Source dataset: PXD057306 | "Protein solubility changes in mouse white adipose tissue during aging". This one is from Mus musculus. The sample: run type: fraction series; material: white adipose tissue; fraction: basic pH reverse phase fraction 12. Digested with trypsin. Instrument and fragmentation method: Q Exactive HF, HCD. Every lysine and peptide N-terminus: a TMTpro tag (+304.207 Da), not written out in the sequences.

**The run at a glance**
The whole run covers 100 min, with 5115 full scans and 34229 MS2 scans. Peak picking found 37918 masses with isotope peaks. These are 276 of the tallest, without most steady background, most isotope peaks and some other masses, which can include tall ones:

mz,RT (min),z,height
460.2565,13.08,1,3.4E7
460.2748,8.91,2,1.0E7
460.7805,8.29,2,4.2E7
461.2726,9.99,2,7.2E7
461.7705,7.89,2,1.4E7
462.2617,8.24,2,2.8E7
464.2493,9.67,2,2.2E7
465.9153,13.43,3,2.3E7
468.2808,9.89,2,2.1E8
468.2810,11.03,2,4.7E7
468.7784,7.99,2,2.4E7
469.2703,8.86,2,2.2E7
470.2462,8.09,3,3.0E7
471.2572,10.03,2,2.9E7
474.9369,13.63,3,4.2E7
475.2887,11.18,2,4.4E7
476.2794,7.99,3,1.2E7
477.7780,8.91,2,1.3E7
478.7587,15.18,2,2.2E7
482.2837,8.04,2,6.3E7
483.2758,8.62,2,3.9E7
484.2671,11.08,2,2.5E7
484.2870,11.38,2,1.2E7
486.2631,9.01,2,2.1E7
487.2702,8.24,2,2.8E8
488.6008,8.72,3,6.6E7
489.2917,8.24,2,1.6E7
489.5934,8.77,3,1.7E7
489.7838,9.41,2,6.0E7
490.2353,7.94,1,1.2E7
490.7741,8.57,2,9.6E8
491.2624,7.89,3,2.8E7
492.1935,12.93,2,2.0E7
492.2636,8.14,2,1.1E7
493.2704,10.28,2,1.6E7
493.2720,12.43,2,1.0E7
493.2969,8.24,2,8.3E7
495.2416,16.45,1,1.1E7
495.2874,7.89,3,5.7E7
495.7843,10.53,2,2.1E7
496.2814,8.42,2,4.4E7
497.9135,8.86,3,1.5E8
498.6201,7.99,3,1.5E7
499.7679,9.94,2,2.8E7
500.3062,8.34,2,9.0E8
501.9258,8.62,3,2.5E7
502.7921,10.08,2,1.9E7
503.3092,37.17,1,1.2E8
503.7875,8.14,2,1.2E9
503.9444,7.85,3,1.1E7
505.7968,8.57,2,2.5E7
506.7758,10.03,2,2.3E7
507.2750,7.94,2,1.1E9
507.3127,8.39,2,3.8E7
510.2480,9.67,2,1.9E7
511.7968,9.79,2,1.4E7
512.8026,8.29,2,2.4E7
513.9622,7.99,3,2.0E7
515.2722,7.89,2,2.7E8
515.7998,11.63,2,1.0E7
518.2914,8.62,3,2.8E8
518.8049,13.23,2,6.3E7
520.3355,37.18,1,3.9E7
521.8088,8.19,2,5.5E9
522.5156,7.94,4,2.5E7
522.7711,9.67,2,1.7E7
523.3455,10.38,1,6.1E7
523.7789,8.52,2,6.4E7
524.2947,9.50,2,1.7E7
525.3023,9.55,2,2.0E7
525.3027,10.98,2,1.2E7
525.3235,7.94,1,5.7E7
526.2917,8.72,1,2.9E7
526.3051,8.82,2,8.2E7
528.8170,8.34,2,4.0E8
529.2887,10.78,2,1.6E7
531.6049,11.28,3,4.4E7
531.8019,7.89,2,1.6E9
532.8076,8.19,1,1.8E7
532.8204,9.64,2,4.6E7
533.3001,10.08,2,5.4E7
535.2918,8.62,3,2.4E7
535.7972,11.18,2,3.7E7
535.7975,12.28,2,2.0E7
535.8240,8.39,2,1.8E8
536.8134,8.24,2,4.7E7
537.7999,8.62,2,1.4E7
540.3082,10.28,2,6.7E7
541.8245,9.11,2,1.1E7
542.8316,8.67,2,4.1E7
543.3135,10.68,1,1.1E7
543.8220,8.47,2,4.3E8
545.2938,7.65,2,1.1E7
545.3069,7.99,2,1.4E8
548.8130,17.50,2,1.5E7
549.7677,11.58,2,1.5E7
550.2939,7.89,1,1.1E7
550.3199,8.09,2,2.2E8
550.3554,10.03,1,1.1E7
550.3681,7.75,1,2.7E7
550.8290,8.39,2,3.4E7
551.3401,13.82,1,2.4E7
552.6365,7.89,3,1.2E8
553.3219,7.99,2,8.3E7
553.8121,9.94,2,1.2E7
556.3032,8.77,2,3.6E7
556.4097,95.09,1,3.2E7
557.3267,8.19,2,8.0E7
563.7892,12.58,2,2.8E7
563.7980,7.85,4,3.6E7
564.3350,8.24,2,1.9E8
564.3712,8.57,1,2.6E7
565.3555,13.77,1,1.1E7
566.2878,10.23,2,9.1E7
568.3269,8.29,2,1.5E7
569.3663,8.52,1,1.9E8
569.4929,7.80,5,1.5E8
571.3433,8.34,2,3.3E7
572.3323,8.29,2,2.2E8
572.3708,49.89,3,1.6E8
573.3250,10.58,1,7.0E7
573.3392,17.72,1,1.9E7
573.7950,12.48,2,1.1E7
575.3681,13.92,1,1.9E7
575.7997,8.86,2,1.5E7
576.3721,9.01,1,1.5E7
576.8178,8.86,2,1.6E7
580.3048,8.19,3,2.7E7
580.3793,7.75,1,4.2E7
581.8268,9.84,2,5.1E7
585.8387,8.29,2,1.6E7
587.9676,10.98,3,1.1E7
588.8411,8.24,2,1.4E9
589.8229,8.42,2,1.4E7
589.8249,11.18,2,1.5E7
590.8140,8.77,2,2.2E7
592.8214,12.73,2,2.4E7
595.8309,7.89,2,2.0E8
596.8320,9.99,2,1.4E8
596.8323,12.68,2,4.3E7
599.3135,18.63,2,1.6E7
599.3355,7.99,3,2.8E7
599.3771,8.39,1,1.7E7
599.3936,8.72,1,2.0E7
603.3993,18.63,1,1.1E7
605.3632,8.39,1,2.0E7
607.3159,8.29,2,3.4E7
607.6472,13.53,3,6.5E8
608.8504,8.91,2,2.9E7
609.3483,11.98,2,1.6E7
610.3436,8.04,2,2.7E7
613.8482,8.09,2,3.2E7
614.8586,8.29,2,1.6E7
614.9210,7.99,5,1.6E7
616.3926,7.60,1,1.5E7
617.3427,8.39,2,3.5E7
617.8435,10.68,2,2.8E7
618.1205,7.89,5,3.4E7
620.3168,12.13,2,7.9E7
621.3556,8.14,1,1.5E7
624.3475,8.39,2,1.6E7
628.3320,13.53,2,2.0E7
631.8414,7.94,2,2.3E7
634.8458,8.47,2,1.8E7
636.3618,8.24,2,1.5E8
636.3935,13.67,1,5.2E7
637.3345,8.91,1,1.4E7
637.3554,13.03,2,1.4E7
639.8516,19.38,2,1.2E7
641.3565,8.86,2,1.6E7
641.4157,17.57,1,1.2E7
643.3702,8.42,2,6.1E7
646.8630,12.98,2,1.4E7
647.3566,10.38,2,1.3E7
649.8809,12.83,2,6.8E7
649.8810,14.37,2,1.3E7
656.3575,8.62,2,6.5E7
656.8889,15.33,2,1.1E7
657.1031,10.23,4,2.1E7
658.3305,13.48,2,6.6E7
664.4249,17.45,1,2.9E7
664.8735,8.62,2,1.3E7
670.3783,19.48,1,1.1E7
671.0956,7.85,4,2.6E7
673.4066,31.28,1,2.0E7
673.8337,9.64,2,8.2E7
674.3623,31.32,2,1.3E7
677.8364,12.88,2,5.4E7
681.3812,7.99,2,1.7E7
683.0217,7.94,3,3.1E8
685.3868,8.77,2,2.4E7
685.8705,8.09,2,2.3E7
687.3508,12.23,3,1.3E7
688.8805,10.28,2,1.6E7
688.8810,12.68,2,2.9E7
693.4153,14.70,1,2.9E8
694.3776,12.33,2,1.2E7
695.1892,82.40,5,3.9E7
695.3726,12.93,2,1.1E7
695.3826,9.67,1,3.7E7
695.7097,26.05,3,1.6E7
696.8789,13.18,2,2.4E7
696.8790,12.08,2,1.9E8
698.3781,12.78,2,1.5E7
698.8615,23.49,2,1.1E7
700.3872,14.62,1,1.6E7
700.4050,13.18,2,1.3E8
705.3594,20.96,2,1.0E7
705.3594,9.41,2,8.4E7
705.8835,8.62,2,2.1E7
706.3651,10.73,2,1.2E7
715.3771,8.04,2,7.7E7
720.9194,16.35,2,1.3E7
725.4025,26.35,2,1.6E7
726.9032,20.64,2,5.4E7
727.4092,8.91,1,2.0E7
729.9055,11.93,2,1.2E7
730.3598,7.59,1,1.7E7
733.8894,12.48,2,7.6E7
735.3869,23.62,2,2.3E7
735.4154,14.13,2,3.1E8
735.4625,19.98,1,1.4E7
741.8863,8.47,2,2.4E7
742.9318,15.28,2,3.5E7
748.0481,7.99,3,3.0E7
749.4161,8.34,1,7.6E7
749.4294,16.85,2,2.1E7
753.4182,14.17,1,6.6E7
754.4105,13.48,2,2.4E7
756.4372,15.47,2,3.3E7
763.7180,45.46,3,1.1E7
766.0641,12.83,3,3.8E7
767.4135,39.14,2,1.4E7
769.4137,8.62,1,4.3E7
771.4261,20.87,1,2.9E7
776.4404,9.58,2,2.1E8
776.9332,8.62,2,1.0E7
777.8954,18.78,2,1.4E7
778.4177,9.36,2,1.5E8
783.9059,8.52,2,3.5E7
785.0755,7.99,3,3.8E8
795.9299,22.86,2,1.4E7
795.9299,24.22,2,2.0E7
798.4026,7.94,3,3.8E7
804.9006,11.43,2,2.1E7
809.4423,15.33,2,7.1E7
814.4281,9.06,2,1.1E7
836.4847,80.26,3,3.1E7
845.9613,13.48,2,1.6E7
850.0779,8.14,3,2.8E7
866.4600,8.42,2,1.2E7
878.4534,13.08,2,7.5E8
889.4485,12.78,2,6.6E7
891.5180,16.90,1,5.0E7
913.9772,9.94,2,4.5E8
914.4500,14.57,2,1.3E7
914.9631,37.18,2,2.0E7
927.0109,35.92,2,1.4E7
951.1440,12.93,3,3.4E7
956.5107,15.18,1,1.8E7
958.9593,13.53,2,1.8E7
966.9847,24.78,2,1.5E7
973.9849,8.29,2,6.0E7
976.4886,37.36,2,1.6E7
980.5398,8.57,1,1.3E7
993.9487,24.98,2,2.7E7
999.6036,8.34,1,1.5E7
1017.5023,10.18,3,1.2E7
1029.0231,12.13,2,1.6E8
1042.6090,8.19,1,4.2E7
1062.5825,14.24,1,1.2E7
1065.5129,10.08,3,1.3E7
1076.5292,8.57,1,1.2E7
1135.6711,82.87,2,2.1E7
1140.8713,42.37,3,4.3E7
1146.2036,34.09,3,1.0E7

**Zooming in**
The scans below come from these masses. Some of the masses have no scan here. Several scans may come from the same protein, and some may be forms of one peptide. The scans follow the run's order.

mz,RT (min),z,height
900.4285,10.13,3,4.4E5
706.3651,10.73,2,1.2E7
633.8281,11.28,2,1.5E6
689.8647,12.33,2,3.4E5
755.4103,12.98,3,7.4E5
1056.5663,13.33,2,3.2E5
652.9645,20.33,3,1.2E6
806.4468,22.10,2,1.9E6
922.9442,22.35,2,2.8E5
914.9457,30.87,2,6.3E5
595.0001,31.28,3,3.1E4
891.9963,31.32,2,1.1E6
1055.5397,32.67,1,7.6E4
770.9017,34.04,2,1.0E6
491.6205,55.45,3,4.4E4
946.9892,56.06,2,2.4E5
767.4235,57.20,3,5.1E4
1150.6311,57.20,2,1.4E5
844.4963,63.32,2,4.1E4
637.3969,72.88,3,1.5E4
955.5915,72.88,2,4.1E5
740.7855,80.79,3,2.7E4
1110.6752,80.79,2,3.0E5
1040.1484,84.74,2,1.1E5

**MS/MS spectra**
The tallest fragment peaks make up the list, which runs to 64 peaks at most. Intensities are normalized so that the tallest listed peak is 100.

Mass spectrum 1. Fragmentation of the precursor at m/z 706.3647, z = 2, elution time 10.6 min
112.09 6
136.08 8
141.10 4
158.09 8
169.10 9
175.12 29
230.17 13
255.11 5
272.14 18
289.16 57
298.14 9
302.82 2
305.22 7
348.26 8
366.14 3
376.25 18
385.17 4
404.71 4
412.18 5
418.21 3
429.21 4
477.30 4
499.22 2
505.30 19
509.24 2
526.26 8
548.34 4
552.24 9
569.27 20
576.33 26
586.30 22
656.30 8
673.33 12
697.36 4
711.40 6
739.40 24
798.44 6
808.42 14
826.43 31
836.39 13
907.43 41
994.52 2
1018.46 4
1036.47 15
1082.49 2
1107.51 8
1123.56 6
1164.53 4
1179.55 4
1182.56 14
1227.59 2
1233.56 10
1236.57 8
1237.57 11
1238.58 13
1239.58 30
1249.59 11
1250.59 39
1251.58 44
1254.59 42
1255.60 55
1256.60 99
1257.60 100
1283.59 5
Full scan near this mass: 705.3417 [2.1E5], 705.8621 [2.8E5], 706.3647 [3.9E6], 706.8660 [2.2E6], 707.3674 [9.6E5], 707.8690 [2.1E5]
What each peak is: y1+ +R (175.12); y2+ +N (289.16); y3+ +E (418.21); y5+ +PA (586.30); y6+ +S (673.33); y7+ +Y (836.39); y8+ +A (907.43); y9+ +E (1036.47); b1+ +A (376.25); b2+ +E (505.30); b3+ +A (576.33); b4+ +Y (739.40); b5+ +S (826.43); b7+ +PA (994.52); b8+ +E (1123.56); y1-NH3+ (158.09); y2-NH3+ (272.14); y5-NH3+ (569.27); y6-NH3+ (656.30); y9-H2O+ (1018.46); b5-H2O+ (808.42); a1+ (348.26); a2+ (477.30); a3+ (548.34); a4+ (711.40); a5+ (798.44); p-H2O++ (697.36); int(PA-CO) (141.10); int(PA) (169.10); int(PAE) (298.14); int(SPAE) (385.17); int(PAEN) (412.18); imm R-NH3 (112.09); imm Y (136.08); intact tag (305.22)
Candidate peptides:
1. AEAYSPAENR, 0.99
Source protein: ATP-binding cassette sub-family D member 2 (Abcd2, Q61285)

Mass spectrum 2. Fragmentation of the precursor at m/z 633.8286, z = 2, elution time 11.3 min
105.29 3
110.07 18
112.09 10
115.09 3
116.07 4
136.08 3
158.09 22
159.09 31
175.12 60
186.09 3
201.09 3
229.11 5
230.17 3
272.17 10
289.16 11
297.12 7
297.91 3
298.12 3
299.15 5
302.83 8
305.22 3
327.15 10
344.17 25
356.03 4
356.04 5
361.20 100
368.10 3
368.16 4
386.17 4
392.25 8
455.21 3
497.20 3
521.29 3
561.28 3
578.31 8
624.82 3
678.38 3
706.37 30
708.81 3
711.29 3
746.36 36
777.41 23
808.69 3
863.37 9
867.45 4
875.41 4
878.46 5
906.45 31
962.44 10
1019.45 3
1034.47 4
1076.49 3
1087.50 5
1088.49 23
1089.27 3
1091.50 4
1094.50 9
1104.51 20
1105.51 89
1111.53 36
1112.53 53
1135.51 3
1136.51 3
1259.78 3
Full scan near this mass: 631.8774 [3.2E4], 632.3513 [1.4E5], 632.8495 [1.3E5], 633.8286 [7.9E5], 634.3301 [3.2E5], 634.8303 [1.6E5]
What each peak is: y1+ +R (175.12); y2+ +W (361.20); y4+ +AE (561.28); y6+ +GQ (746.36); y7+ +E (875.41); b1+ +S (392.25); b2+ +E (521.29); b3+ +G (578.31); b4+ +Q (706.37); b5+ +A (777.41); b6+ +E (906.45); y1-NH3+ (158.09); y2-NH3+ (344.17); a4+ (678.38); a6+ (878.46); p-H2O++ (624.82); int(GQ) (186.09); int(AE) (201.09); int(EGQA) (386.17); imm R-NH3 (112.09); imm W (159.09); intact tag (305.22)
Candidate peptides:
1. SEGQAEWR, 0.99
Source protein: Butyrophilin-like protein 9 (Btnl9, Q8BJE2)

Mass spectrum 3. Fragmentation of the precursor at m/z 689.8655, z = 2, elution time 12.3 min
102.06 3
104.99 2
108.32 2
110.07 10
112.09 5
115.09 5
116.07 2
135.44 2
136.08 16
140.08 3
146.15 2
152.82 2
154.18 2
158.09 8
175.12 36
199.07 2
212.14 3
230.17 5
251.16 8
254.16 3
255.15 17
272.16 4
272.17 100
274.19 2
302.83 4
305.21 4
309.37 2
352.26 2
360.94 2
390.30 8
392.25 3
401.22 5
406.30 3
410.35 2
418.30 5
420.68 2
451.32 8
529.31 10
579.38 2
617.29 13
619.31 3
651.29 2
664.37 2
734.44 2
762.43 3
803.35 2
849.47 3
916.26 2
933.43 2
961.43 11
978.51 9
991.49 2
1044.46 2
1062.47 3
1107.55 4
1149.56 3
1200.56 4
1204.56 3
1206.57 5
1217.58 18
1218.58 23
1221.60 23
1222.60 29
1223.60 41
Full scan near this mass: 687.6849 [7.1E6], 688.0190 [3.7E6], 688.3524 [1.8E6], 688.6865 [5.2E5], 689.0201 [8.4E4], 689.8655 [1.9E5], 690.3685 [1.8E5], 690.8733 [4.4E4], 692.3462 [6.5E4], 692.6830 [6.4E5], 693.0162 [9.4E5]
What each peak is: y1+ +R (175.12); y2+ +P (272.17); y3+ +E (401.22); y5+ +SE (617.29); y7+ +GE (803.35); y9+ +GT (961.43); b1+ +L (418.30); b5+ (762.43); b6+ +S (849.47); b7+ +E (978.51); b8+ +E (1107.55); y1-NH3+ (158.09); y2-H2O+ (254.16); y2-NH3+ (255.15); a1+ (390.30); a5+ (734.44); imm E (102.06); imm R-NH3 (112.09); intact tag (305.21)
Candidate peptides:
1. LGTGESEEPR, 0.99
Source protein: 182 kDa tankyrase-1-binding protein (Tnks1bp1, P58871)

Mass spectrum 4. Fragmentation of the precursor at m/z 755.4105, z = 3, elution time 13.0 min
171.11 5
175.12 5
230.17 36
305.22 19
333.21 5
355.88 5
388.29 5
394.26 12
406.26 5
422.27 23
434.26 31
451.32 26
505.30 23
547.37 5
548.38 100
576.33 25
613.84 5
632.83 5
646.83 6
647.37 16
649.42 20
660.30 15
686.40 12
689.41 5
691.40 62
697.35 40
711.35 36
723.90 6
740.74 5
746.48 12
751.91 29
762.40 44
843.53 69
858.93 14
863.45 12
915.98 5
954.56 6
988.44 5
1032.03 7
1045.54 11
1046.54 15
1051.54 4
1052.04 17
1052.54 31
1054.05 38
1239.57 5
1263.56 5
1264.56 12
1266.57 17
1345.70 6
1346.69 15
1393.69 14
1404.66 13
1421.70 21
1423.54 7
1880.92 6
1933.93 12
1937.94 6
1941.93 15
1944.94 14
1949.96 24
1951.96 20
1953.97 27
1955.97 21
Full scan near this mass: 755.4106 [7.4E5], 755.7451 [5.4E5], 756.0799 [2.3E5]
What each peak is: y1+ +K (451.32); y2+ +P (548.38); y3+ +T (649.42); y4+ +P (746.48); y5+ +P (843.53); y5++ (422.27); y11++ (751.91); y15++ (915.98); b1+ +E (434.26); b2+ +A (505.30); b3+ +A (576.33); b4+ +A (647.37); b5+ +D (762.40); b6+ +T (863.45); b10++ (646.83); b11+ +E (1421.70); b11++ (711.35); b14++ +PPT (858.93); y6-H2O+ (954.56); b11-NH3+ (1404.66); a1+ (406.26); a11+ (1393.69); intact tag (305.22)
Candidate peptides:
1. EAAADTSGREEPPTPK, 0.99
Source protein: Formin-like protein 1 (Fmnl1, Q9JL26)

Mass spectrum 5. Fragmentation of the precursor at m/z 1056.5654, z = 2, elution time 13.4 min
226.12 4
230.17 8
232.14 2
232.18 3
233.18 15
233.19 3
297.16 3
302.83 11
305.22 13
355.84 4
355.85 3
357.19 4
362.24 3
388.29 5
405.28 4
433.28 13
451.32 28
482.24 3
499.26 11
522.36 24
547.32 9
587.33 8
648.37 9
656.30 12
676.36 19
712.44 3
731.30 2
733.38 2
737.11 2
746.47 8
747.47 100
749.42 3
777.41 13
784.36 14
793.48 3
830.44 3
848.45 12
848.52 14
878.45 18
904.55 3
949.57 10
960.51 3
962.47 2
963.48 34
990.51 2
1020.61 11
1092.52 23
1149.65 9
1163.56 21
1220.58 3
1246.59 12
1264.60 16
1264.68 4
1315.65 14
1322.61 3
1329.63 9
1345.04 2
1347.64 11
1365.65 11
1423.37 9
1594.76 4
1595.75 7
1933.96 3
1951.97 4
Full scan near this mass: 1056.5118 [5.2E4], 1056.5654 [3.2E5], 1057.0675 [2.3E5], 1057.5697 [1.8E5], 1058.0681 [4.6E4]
What each peak is: y1+ +K (451.32); y2+ +A (522.36); y4+ +PQ (747.47); y5+ +T (848.52); y6+ +T (949.57); y7+ +A (1020.61); y8+ +E (1149.65); y9+ +D (1264.68); b1+ +Q (433.28); b2+ +N (547.32); b3+ +E (676.36); b4+ +T (777.41); b5+ +A (848.45); b6+ +D (963.48); b7+ +E (1092.52); b8+ +A (1163.56); b9+ +T (1264.60); b10+ +T (1365.65); b5-H2O+ (830.44); b9-H2O+ (1246.59); b10-H2O+ (1347.64); a1+ (405.28); a3+ (648.37); a4+ (749.42); int(PQ) (226.12); int(PQA) (297.16); intact tag (305.22)
Candidate peptides:
1. QNETADEATTPQAK, 0.99
Source protein: Nucleolar and coiled-body phosphoprotein 1 (Nolc1, E9Q5C9)

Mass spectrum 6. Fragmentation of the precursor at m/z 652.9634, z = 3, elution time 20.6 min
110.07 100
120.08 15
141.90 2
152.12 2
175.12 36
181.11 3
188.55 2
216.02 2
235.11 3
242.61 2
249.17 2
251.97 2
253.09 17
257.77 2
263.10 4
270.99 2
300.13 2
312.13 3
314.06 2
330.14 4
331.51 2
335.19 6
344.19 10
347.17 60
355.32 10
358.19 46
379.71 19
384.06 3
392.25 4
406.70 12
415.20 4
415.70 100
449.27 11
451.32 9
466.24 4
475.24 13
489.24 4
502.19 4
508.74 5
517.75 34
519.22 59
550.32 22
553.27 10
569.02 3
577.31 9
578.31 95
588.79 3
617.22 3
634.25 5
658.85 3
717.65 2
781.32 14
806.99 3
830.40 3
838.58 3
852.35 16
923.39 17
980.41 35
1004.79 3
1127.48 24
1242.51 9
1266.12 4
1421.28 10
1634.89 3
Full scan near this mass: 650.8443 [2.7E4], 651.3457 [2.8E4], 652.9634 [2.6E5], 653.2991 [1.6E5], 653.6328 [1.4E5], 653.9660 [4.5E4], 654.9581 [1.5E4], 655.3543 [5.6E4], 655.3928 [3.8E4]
What each peak is: y1+ +R (175.12); y3+ +GD (347.17); y5+ +GD (519.22); y6+ +D (634.25); y7+ +F (781.32); y8+ +A (852.35); y9+ +A (923.39); y10+ +G (980.41); y11+ +F (1127.48); y12+ +D (1242.51); b1+ +S (392.25); b2+ +G (449.27); b3+ +E (578.31); b4++ +H (358.19); b5+ +D (830.40); b5++ (415.70); b6++ +F (489.24); b7++ +G (517.75); b8++ +A (553.27); b9++ +A (588.79); y3-NH3+ (330.14); y5-NH3+ (502.19); y6-NH3+ (617.22); b5-H2O++ (406.70); b7-H2O++ (508.74); a3+ (550.32); int(DF-CO) (235.11); int(HD) (253.09); int(DF) (263.10); imm H (110.07); imm F (120.08)
Candidate peptides:
1. SGEHDFGAAFDGDGDR, 0.99
Source protein: Phosphoglucomutase-1 (Pgm1, Q9D0F9)

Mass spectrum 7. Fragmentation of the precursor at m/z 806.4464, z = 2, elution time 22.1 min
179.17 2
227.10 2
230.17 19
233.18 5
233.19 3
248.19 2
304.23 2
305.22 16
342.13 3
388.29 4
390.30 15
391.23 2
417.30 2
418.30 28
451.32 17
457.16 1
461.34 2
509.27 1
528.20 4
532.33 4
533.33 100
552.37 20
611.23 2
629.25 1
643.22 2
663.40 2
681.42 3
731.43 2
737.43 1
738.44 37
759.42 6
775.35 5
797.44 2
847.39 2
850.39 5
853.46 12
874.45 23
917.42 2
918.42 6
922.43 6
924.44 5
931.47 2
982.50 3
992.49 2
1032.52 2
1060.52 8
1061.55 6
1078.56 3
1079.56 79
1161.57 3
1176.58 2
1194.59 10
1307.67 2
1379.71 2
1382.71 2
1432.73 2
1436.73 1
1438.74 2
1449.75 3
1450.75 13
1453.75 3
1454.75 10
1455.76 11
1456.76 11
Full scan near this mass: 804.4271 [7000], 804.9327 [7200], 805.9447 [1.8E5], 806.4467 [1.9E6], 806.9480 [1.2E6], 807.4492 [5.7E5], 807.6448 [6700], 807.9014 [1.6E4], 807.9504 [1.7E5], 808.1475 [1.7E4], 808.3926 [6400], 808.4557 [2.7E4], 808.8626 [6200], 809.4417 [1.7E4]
What each peak is: y1+ +K (451.32); y2+ +T (552.37); y3+ +E (681.42); y4+ +G (738.44); y5+ +D (853.46); y6+ +E (982.50); y7+ +P (1079.56); y8+ +D (1194.59); b1+ +I (418.30); b2+ +D (533.33); b4+ +PE (759.42); b5+ +D (874.45); b6+ +G (931.47); b7+ +E (1060.52); b8+ +T (1161.57); y3-H2O+ (663.40); y7-H2O+ (1061.55); y8-H2O+ (1176.58); a1+ (390.30); a4+ (731.43); a7+ (1032.52); p-H2O++ (797.44); int(PE) (227.10); int(DPE) (342.13); int(DPED) (457.16); int(PEDGE) (528.20); int(PEDGET) (629.25); intact tag (305.22)
Candidate peptides:
1. IDPEDGETK, 0.99
Source protein: Ighg protein (Ighg, Q569X1)

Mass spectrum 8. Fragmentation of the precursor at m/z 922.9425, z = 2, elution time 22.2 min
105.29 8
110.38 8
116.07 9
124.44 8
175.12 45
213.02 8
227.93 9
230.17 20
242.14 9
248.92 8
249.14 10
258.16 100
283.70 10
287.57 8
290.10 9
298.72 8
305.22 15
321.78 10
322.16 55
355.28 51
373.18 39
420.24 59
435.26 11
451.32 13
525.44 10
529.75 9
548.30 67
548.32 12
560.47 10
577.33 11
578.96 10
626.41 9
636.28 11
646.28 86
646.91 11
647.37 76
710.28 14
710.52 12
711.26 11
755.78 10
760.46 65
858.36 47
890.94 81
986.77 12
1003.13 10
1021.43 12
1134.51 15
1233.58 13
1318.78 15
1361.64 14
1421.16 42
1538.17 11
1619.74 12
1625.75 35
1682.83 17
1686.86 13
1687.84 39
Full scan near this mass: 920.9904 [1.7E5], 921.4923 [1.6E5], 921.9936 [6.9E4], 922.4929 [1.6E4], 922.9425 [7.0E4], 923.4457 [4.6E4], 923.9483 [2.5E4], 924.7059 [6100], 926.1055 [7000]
What each peak is: y1+ +R (175.12); y2+ +M[+15.9949] (322.16); y6+ (710.28); b1+ +D (420.24); b2+ +Q (548.30); b3+ +V (647.37); b4+ +I (760.46); y2-CH4SO+ (258.16); y3-CH4SO+ (373.18); y6-CH4SO+ (646.28); y8-CH4SO+ (858.36); y9-CH4SO+ (1021.43); y10-CH4SO+ (1134.51); y11-CH4SO+ (1233.58); y12-CH4SO+ (1361.64); p-CH4SO++ (890.94); intact tag (305.22)
Candidate peptides:
1. DQVIYPDSADDM[+15.9949]R, 0.99
Source protein: ATP-binding cassette sub-family D member 2 (Abcd2, Q61285)

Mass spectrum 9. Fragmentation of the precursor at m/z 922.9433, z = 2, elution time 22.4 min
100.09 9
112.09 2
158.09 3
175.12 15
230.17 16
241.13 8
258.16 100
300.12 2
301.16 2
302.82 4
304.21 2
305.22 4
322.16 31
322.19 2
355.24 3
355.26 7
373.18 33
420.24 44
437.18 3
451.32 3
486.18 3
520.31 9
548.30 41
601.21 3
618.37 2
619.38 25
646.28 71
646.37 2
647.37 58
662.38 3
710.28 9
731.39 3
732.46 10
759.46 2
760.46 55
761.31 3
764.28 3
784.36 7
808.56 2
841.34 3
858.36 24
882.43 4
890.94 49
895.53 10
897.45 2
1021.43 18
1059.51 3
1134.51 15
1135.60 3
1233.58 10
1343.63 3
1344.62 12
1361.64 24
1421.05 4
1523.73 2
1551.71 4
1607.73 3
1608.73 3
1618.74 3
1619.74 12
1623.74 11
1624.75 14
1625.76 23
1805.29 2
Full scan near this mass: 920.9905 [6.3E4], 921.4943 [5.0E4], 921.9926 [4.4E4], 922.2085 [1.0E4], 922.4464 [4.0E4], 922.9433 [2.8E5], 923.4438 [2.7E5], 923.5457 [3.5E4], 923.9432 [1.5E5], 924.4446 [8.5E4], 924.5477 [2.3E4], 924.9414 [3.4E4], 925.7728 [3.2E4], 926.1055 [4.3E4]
The same precursor as scan 8 and at about the same time. Shared peaks include scan 8's b1+, b2+, b3+, b4+, y1+, y2+ and y6+.
What each peak is: y1+ +R (175.12); y2+ +M[+15.9949] (322.16); y3+ +D (437.18); y6+ +SAD (710.28); b1+ +D (420.24); b2+ +Q (548.30); b3+ +V (647.37); b4+ +I (760.46); b7+ +YPD (1135.60); b11+ (1523.73); y1-NH3+ (158.09); y2-CH4SO+ (258.16); y3-CH4SO+ (373.18); y6-CH4SO+ (646.28); y7-CH4SO+ (761.31); y8-CH4SO+ (858.36); y9-CH4SO+ (1021.43); y10-CH4SO+ (1134.51); y11-CH4SO+ (1233.58); y12-CH4SO+ (1361.64); a2+ (520.31); a3+ (619.38); a4+ (732.46); p-CH4SO++ (890.94); int(PDS) (300.12); int(PDSAD) (486.18); int(PDSADD) (601.21); imm R-NH3 (112.09); intact tag (305.22)
Candidate peptides:
1. DQVIYPDSADDM[+15.9949]R, 0.99
Source protein: ATP-binding cassette sub-family D member 2 (Abcd2, Q61285)

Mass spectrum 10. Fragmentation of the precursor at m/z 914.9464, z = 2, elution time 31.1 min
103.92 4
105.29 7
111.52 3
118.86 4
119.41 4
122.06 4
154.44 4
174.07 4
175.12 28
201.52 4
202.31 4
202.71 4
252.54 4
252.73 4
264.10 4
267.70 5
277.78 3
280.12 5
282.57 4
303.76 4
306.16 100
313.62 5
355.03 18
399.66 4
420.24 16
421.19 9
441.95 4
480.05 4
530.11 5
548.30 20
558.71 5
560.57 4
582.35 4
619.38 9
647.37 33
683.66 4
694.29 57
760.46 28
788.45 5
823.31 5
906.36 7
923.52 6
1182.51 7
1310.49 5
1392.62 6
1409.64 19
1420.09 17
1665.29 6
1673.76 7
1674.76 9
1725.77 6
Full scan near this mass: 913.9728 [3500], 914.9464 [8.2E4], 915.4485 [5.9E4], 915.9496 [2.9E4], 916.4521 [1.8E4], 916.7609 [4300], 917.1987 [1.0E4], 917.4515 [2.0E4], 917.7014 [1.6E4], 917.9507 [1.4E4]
Against scan 8, the neutral mass is about 15.99 Da lighter. Recurring here: scan 8's b1+, b2+, b3+, b4+ and y1+. Shifted by that mass: that scan's y2+ to 306.16, y6+ to 694.29.
What each peak is: y1+ +R (175.12); y2+ +M (306.16); y3+ +D (421.19); y6+ +SAD (694.29); y8+ +PD (906.36); y10+ +IY (1182.51); y12+ +QV (1409.64); b1+ +D (420.24); b2+ +Q (548.30); b3+ +V (647.37); b4+ +I (760.46); b5+ +Y (923.52); y12-NH3+ (1392.62); a3+ (619.38)
Candidate peptides:
1. DQVIYPDSADDMR, 0.99
Source protein: ATP-binding cassette sub-family D member 2 (Abcd2, Q61285)

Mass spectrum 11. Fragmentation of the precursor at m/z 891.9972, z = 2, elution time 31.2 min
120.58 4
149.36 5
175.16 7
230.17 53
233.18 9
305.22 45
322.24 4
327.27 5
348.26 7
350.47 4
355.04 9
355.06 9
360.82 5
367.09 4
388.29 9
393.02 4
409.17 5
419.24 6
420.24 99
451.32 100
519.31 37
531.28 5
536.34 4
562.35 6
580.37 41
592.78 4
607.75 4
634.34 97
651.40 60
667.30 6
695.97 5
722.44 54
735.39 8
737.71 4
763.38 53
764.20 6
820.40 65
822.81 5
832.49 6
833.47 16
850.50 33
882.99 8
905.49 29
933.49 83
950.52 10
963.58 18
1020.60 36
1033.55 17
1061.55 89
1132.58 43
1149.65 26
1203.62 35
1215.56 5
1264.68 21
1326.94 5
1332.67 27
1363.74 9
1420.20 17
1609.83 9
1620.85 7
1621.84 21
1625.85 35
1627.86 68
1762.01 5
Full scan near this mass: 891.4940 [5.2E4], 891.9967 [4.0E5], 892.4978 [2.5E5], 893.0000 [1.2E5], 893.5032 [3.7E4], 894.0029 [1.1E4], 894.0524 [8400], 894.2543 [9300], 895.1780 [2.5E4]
What each peak is: y1+ +K (451.32); y2+ +E (580.37); y3+ +A (651.40); y4+ +A (722.44); y5+ +Q (850.50); y6+ +L (963.58); y7+ +G (1020.60); y8+ +E (1149.65); y9+ +D (1264.68); y10+ +V (1363.74); b1+ +D (420.24); b2+ +V (519.31); b3+ +D (634.34); b4+ +E (763.38); b5+ +G (820.40); b6+ +L (933.49); b7+ +Q (1061.55); b8+ +A (1132.58); b9+ +A (1203.62); b10+ +E (1332.67); y2-H2O+ (562.35); y5-H2O+ (832.49); y5-NH3+ (833.47); a4+ (735.39); a6+ (905.49); a7+ (1033.55); p-H2O++ (882.99); intact tag (305.22)
Candidate peptides:
1. DVDEGLQAAEK, 0.99
Source protein: Acetyl-CoA carboxylase 2 (Acacb, E9Q4Z2)

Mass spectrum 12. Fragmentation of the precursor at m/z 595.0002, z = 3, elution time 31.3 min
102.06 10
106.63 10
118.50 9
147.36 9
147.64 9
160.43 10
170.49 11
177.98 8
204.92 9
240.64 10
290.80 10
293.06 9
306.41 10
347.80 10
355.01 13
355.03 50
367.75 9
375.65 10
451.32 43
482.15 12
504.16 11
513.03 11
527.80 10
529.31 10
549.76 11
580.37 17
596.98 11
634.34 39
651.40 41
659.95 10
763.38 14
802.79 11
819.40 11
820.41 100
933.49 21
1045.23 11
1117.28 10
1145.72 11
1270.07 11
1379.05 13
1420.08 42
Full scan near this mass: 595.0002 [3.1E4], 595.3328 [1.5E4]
Same neutral mass as scan 11, at another charge and at about the same time. Recurring here: scan 11's b3+, b4+, b5+, b6+, y1+, y2+ and y3+.
What each peak is: y1+ +K (451.32); y2+ +E (580.37); y3+ +A (651.40); b3+ +DVD (634.34); b4+ +E (763.38); b5+ +G (820.41); b6+ +L (933.49); imm E (102.06)
Candidate peptides:
1. DVDEGLQAAEK, 0.99
Source protein: Acetyl-CoA carboxylase 2 (Acacb, E9Q4Z2)

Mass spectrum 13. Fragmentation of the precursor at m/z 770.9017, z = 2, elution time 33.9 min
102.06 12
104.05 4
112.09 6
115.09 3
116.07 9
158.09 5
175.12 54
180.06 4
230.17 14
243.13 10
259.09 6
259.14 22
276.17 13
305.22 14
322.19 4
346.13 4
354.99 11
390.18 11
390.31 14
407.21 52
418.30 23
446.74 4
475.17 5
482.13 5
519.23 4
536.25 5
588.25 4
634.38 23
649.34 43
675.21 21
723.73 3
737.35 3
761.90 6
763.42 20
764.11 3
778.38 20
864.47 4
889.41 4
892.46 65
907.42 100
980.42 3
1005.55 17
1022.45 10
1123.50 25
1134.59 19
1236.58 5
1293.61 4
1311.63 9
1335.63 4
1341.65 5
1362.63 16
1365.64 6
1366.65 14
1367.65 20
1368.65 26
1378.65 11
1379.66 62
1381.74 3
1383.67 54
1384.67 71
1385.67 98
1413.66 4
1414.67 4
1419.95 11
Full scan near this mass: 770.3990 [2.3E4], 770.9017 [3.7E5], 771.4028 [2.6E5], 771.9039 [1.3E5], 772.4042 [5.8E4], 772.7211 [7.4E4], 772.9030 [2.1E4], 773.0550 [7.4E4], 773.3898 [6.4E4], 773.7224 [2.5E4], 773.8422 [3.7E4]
What each peak is: y1+ +R (175.12); y2+ +T (276.17); y3+ +M (407.21); y4+ +E (536.25); y5+ +I (649.34); y6+ +E (778.38); y7+ +E (907.42); y8+ +D (1022.45); y9+ +T (1123.50); b1+ +L (418.30); b3+ +TD (634.38); b4+ +E (763.42); b5+ +E (892.46); b6+ +I (1005.55); b7+ +E (1134.59); y1-NH3+ (158.09); y2-NH3+ (259.14); y3-NH3+ (390.18); y4-NH3+ (519.23); y7-H2O+ (889.41); a1+ (390.31); a5+ (864.47); p-H2O++ (761.90); int(EI) (243.13); int(EE) (259.09); int(TDE) (346.13); int(TDEE) (475.17); imm E (102.06); imm M (104.05); imm R-NH3 (112.09); intact tag (305.22)
Candidate peptides:
1. LTDEEIEMTR, 0.99
Source protein: Mitochondrial-processing peptidase subunit alpha (Pmpca, Q9DC61)

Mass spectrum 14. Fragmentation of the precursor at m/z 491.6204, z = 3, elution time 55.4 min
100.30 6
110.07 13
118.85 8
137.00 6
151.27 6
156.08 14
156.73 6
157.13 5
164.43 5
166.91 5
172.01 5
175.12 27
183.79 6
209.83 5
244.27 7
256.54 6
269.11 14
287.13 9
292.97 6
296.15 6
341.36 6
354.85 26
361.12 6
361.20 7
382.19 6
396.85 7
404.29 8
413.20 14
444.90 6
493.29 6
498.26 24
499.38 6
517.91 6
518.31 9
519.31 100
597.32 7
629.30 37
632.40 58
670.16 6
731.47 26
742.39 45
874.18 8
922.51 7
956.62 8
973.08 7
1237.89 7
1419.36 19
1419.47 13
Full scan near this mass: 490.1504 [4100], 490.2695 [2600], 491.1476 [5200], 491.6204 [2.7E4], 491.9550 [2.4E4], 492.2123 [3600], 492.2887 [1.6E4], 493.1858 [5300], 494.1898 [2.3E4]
What each peak is: y1+ +R (175.12); y2+ +W (361.20); y3+ +H (498.26); y4+ +M (629.30); y5+ +L (742.39); b1+ +V (404.29); b2+ +D (519.31); b3+ +L (632.40); b4+ +V (731.47); int(MH) (269.11); int(LMH) (382.19); imm H (110.07)
Candidate peptides:
1. VDLVLMHWR, 0.99
Source protein: DnaJ heat shock protein family (Hsp40) member C13 (Dnajc13, D4AFX7)

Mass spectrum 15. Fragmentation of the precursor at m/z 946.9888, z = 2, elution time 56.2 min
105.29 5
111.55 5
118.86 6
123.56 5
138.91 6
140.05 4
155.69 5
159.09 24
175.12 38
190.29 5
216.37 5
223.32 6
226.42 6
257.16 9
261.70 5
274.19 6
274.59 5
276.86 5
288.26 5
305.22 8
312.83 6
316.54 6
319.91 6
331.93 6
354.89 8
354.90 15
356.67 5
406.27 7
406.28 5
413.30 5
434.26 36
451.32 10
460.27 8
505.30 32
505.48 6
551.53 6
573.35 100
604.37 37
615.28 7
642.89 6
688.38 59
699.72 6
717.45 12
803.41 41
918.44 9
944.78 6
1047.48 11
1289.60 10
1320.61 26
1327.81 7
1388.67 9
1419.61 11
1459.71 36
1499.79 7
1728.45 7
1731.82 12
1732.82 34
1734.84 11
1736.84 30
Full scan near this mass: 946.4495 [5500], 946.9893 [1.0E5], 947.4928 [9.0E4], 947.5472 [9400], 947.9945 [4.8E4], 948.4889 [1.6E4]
What each peak is: y1+ +R (175.12); y2+ +V (274.19); y3+ +W (460.27); y4+ +L (573.35); y5+ +D (688.38); y6+ +D (803.41); y7+ +D (918.44); y8+ +E (1047.48); y10+ +LE (1289.60); y11+ +V (1388.67); y12+ +A (1459.71); b1+ +E (434.26); b2+ +A (505.30); b3+ +V (604.37); b4+ +L (717.45); b9+ (1320.61); y2-NH3+ (257.16); a1+ (406.27); imm W (159.09); intact tag (305.22)
Candidate peptides:
1. EAVLEEDDDLWVR, 0.99
Source protein: Syntaxin-binding protein 3 (Stxbp3, Q60770)

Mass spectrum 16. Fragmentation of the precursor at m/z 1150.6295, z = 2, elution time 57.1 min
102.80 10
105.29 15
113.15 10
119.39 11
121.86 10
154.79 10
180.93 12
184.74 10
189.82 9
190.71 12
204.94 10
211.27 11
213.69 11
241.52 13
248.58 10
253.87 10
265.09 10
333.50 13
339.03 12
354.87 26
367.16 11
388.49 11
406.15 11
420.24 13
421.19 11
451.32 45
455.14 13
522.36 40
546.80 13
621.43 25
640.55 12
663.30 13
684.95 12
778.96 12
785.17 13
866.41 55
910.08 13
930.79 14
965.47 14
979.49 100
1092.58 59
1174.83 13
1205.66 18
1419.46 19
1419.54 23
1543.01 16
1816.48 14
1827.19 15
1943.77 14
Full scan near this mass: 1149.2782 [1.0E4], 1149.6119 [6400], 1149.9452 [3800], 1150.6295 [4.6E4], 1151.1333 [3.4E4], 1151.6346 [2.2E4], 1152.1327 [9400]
What each peak is: y1+ +K (451.32); y2+ +A (522.36); y3+ +V (621.43); b1+ +D (420.24); b5+ (866.41); b6+ +L (979.49); b7+ +L (1092.58); b8+ +L (1205.66)
Candidate peptides:
1. DSETELLLSEEEVAK, 0.99
Source protein: Phosphopantothenate--cysteine ligase (Ppcs, Q8VDG5)

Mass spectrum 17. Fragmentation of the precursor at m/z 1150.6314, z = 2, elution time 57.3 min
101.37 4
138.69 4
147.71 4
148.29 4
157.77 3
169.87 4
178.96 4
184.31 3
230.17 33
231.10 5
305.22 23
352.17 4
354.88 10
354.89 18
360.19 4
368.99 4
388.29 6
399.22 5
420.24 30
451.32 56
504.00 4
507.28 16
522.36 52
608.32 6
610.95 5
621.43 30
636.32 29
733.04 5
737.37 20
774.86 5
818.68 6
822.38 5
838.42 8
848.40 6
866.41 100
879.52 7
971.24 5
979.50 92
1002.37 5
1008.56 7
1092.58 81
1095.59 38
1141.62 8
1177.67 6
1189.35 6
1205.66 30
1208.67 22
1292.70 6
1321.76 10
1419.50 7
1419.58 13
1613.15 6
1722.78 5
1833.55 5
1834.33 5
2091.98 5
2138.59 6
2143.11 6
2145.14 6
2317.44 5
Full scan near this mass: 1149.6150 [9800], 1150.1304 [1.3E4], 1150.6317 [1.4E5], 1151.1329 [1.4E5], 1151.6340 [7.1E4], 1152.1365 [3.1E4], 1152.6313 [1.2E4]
The same precursor as scan 16 and at about the same time. The peaks in common include that scan's b1+, b5+, b6+, b7+, b8+, y1+, y2+ and y3+.
What each peak is: y1+ +K (451.32); y2+ +A (522.36); y3+ +V (621.43); y5+ +EE (879.52); y6+ +E (1008.56); y7+ +S (1095.59); y8+ +L (1208.67); y9+ +L (1321.76); b1+ +D (420.24); b2+ +S (507.28); b3+ +E (636.32); b4+ +T (737.37); b5+ +E (866.41); b6+ +L (979.50); b7+ +L (1092.58); b8+ +L (1205.66); b9+ +S (1292.70); b5-H2O+ (848.40); a3+ (608.32); a5+ (838.42); a8+ (1177.67); p-H2O++ (1141.62); int(ET) (231.10); intact tag (305.22)
Candidate peptides:
1. DSETELLLSEEEVAK, 0.99
Source protein: Phosphopantothenate--cysteine ligase (Ppcs, Q8VDG5)

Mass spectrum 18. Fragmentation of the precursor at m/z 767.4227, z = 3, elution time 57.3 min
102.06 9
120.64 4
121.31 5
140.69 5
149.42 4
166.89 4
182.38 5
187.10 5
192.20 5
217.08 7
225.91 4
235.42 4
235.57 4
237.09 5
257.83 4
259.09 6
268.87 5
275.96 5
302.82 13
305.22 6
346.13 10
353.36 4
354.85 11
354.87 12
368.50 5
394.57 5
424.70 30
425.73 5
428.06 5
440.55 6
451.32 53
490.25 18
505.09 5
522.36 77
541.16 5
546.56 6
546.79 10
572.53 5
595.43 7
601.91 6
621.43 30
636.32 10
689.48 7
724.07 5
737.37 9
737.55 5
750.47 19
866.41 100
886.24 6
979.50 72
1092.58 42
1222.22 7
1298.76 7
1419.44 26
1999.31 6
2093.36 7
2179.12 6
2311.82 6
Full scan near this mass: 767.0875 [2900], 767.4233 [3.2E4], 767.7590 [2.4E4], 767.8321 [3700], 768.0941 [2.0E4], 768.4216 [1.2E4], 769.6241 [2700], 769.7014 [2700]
Same neutral mass as scan 16, at another charge and at about the same time. Shared peaks include scan 16's b5+, b6+, b7+, y1+, y2+ and y3+.
What each peak is: y1+ +K (451.32); y2+ +A (522.36); y3+ +V (621.43); y4+ +E (750.47); b3+ +DSE (636.32); b4+ +T (737.37); b5+ +E (866.41); b6+ +L (979.50); b7+ +L (1092.58); int(SE) (217.08); int(EE) (259.09); int(SEE) (346.13); imm E (102.06); intact tag (305.22)
Candidate peptides:
1. DSETELLLSEEEVAK, 0.99
Source protein: Phosphopantothenate--cysteine ligase (Ppcs, Q8VDG5)

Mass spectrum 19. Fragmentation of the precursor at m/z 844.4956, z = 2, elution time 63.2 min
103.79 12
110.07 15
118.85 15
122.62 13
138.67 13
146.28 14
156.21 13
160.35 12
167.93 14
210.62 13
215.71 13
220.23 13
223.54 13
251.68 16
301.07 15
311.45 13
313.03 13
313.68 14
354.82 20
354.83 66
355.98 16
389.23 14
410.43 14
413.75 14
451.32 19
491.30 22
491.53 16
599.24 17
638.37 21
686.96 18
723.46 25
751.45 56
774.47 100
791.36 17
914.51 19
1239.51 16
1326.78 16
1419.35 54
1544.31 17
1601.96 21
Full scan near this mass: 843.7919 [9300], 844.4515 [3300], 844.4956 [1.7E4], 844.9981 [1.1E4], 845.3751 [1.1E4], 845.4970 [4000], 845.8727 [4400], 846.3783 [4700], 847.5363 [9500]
What each peak is: y1+ +K (451.32); y4+ +PPE (774.47); b1+ +W (491.30); b2+ +F (638.37); b3+ +L (751.45); b4+ +Y (914.51); a3+ (723.46)
Candidate peptides:
1. WFLYPPEK, 0.90
Source protein: JmjC domain-containing protein 8 (Jmjd8, Q3TA59)

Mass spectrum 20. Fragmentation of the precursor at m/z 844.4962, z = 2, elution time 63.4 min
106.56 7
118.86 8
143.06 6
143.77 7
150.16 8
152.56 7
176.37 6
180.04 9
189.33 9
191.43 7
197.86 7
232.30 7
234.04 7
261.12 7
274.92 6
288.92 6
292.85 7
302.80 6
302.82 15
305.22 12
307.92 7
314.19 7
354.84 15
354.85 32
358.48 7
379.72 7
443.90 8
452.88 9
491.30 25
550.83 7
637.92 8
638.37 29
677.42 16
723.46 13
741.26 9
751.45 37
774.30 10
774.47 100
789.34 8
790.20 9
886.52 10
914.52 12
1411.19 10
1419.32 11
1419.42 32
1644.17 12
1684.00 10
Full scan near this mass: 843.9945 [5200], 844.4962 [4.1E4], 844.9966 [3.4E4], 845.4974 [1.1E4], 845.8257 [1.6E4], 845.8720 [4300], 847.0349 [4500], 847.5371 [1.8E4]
The same precursor as scan 19 and at about the same time. The peaks in common include that scan's b1+, b2+, b3+, b4+ and y4+.
What each peak is: y3+ +PEK (677.42); y4+ +P (774.47); b1+ +W (491.30); b2+ +F (638.37); b3+ +L (751.45); b4+ +Y (914.52); a3+ (723.46); a4+ (886.52); intact tag (305.22)
Candidate peptides:
1. WFLYPPEK, 0.99
Source protein: JmjC domain-containing protein 8 (Jmjd8, Q3TA59)

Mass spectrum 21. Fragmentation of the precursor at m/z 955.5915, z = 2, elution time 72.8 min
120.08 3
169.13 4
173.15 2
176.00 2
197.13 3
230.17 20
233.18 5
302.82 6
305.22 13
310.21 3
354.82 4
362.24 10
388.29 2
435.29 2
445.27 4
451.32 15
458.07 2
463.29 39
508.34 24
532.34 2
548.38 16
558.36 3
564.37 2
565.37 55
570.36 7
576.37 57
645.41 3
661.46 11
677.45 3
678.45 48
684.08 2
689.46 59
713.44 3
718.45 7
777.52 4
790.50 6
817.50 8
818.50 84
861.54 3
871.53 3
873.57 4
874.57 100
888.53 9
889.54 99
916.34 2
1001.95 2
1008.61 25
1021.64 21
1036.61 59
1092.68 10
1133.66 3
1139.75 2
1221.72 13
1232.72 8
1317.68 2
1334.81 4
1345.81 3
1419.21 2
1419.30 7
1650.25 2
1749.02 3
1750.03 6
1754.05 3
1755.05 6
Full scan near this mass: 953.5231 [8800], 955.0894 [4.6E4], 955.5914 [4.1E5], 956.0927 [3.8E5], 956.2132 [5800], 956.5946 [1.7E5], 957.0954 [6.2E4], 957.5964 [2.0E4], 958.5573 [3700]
What each peak is: y1+ +K (451.32); y2+ +G (508.34); y3+ +G (565.37); y4+ +L (678.45); y5+ +V (777.52); y6+ +P (874.57); y7+ +F (1021.64); y8+ +A (1092.68); y9+ +E (1221.72); y10+ +I (1334.81); b1+ +G (362.24); b2+ +T (463.29); b3+ +L (576.37); b4+ +I (689.46); b5+ +E (818.50); b6+ +A (889.54); b7+ +F (1036.61); b8+ +P (1133.66); b9+ +V (1232.72); b10+ +L (1345.81); b2-H2O+ (445.27); b3-H2O+ (558.36); b6-H2O+ (871.53); a2+ (435.29); a3+ (548.38); a4+ (661.46); a5+ (790.50); a6+ (861.54); a7+ (1008.61); int(PV-CO) (169.13); int(PV) (197.13); int(PVL) (310.21); imm F (120.08); intact tag (305.22)
Candidate peptides:
1. GTLIEAFPVLGGK, 0.99
Source protein: Tripeptidyl-peptidase 2 (Tpp2, Q64514)

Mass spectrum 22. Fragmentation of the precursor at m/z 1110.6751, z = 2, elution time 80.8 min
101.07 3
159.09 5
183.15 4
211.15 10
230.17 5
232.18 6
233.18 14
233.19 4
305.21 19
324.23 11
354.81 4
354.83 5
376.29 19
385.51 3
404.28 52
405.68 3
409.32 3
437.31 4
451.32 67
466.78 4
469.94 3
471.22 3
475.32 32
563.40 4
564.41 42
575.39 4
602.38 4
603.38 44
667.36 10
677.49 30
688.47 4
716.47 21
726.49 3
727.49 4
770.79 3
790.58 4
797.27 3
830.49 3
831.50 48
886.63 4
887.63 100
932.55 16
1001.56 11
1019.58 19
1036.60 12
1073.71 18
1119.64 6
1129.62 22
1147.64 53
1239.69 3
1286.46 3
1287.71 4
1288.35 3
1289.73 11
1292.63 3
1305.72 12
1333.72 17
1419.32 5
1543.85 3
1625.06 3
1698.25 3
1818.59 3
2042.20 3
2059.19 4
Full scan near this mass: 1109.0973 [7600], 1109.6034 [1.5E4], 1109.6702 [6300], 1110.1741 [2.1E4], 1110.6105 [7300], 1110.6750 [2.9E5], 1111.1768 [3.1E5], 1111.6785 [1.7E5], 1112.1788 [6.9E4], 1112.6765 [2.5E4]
What each peak is: y1+ +K (451.32); y2+ +L (564.41); y3+ +L (677.49); y4+ +L (790.58); y5+ +P (887.63); y6+ +W (1073.71); b1+ +V (404.28); b2+ +A (475.32); b3+ +Q (603.38); b4+ +L (716.47); b5+ +D (831.50); b6+ +T (932.55); b7+ +S (1019.58); b8+ +Q (1147.64); b9+ +W (1333.72); b11+ +PL (1543.85); b7-H2O+ (1001.56); b8-H2O+ (1129.62); a1+ (376.29); a3+ (575.39); a4+ (688.47); a8+ (1119.64); a9+ (1305.72); int(PL-CO) (183.15); int(PL) (211.15); int(PLL) (324.23); int(PLLL) (437.31); imm Q (101.07); imm W (159.09); intact tag (305.21)
Candidate peptides:
1. VAQLDTSQWPLLLK, 0.99
Source protein: H/ACA ribonucleoprotein complex subunit DKC1 (Dkc1, Q9ESX5)

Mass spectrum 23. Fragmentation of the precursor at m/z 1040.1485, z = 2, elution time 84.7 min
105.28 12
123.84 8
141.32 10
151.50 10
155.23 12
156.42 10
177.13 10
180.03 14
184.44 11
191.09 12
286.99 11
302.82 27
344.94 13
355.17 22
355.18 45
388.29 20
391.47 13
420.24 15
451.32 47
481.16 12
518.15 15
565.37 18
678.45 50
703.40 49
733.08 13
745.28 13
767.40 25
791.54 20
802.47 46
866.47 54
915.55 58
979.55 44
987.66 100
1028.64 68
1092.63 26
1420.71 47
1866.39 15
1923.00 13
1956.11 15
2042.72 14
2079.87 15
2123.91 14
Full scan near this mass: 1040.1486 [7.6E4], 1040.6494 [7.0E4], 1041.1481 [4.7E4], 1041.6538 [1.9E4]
What each peak is: y1+ +K (451.32); y2+ +N (565.37); y3+ +L (678.45); y4+ +L (791.54); y6+ +PV (987.66); b1+ +D (420.24); b4+ +SM[+15.9949]L (767.40); b5+ +V (866.47); b6+ +L (979.55); b7+ +L (1092.63); b4-CH4SO+ (703.40); b5-CH4SO+ (802.47); b6-CH4SO+ (915.55); b7-CH4SO+ (1028.64)
Candidate peptides:
1. DSM[+15.9949]LVLLPVLLNK, 0.99
Source protein: Syntaxin-binding protein 3 (Stxbp3, Q60770)

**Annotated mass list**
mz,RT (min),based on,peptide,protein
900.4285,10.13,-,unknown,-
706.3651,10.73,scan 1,AEAYSPAENR,Abcd2
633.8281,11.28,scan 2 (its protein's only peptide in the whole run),SEGQAEWR,Btnl9 (rests on one peptide)
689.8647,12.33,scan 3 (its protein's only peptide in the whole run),LGTGESEEPR,Tnks1bp1 (rests on one peptide)
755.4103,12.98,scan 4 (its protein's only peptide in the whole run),EAAADTSGREEPPTPK,Fmnl1 (rests on one peptide)
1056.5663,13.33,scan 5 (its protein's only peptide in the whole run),QNETADEATTPQAK,Nolc1 (rests on one peptide)
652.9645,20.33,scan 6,SGEHDFGAAFDGDGDR,Pgm1
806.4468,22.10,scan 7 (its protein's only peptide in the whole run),IDPEDGETK,Ighg (rests on one peptide)
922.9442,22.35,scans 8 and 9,DQVIYPDSADDM[+15.9949]R,Abcd2
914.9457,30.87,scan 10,DQVIYPDSADDMR,Abcd2
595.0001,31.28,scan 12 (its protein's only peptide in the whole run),DVDEGLQAAEK,Acacb (rests on one peptide)
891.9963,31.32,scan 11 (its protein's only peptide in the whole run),DVDEGLQAAEK,Acacb (rests on one peptide)
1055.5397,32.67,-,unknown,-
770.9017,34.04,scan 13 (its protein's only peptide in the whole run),LTDEEIEMTR,Pmpca (rests on one peptide)
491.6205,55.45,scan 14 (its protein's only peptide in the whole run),VDLVLMHWR,Dnajc13 (rests on one peptide)
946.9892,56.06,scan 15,EAVLEEDDDLWVR,Stxbp3
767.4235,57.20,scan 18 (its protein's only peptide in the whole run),DSETELLLSEEEVAK,Ppcs (rests on one peptide)
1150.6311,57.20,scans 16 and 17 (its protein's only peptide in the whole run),DSETELLLSEEEVAK,Ppcs (rests on one peptide)
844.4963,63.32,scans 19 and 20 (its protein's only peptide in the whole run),WFLYPPEK,Jmjd8 (rests on one peptide)
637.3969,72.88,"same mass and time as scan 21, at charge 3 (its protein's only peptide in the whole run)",GTLIEAFPVLGGK,Tpp2 (rests on one peptide)
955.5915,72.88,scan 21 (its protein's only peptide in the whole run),GTLIEAFPVLGGK,Tpp2 (rests on one peptide)
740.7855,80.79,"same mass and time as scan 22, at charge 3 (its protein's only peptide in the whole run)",VAQLDTSQWPLLLK,Dkc1 (rests on one peptide)
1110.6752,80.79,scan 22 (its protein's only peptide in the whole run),VAQLDTSQWPLLLK,Dkc1 (rests on one peptide)
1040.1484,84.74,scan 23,DSM[+15.9949]LVLLPVLLNK,Stxbp3

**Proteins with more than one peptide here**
- Scans 1, 8, 9 and 10: 2 peptides of ATP-binding cassette sub-family D member 2 (Abcd2, Q61285). These scans cover residues 54-63 and 560-572 of its 741 residues.
- Scans 15 and 23: 2 peptides of Syntaxin-binding protein 3 (Stxbp3, Q60770). These scans cover residues 279-291 and 385-397 of its 592 residues.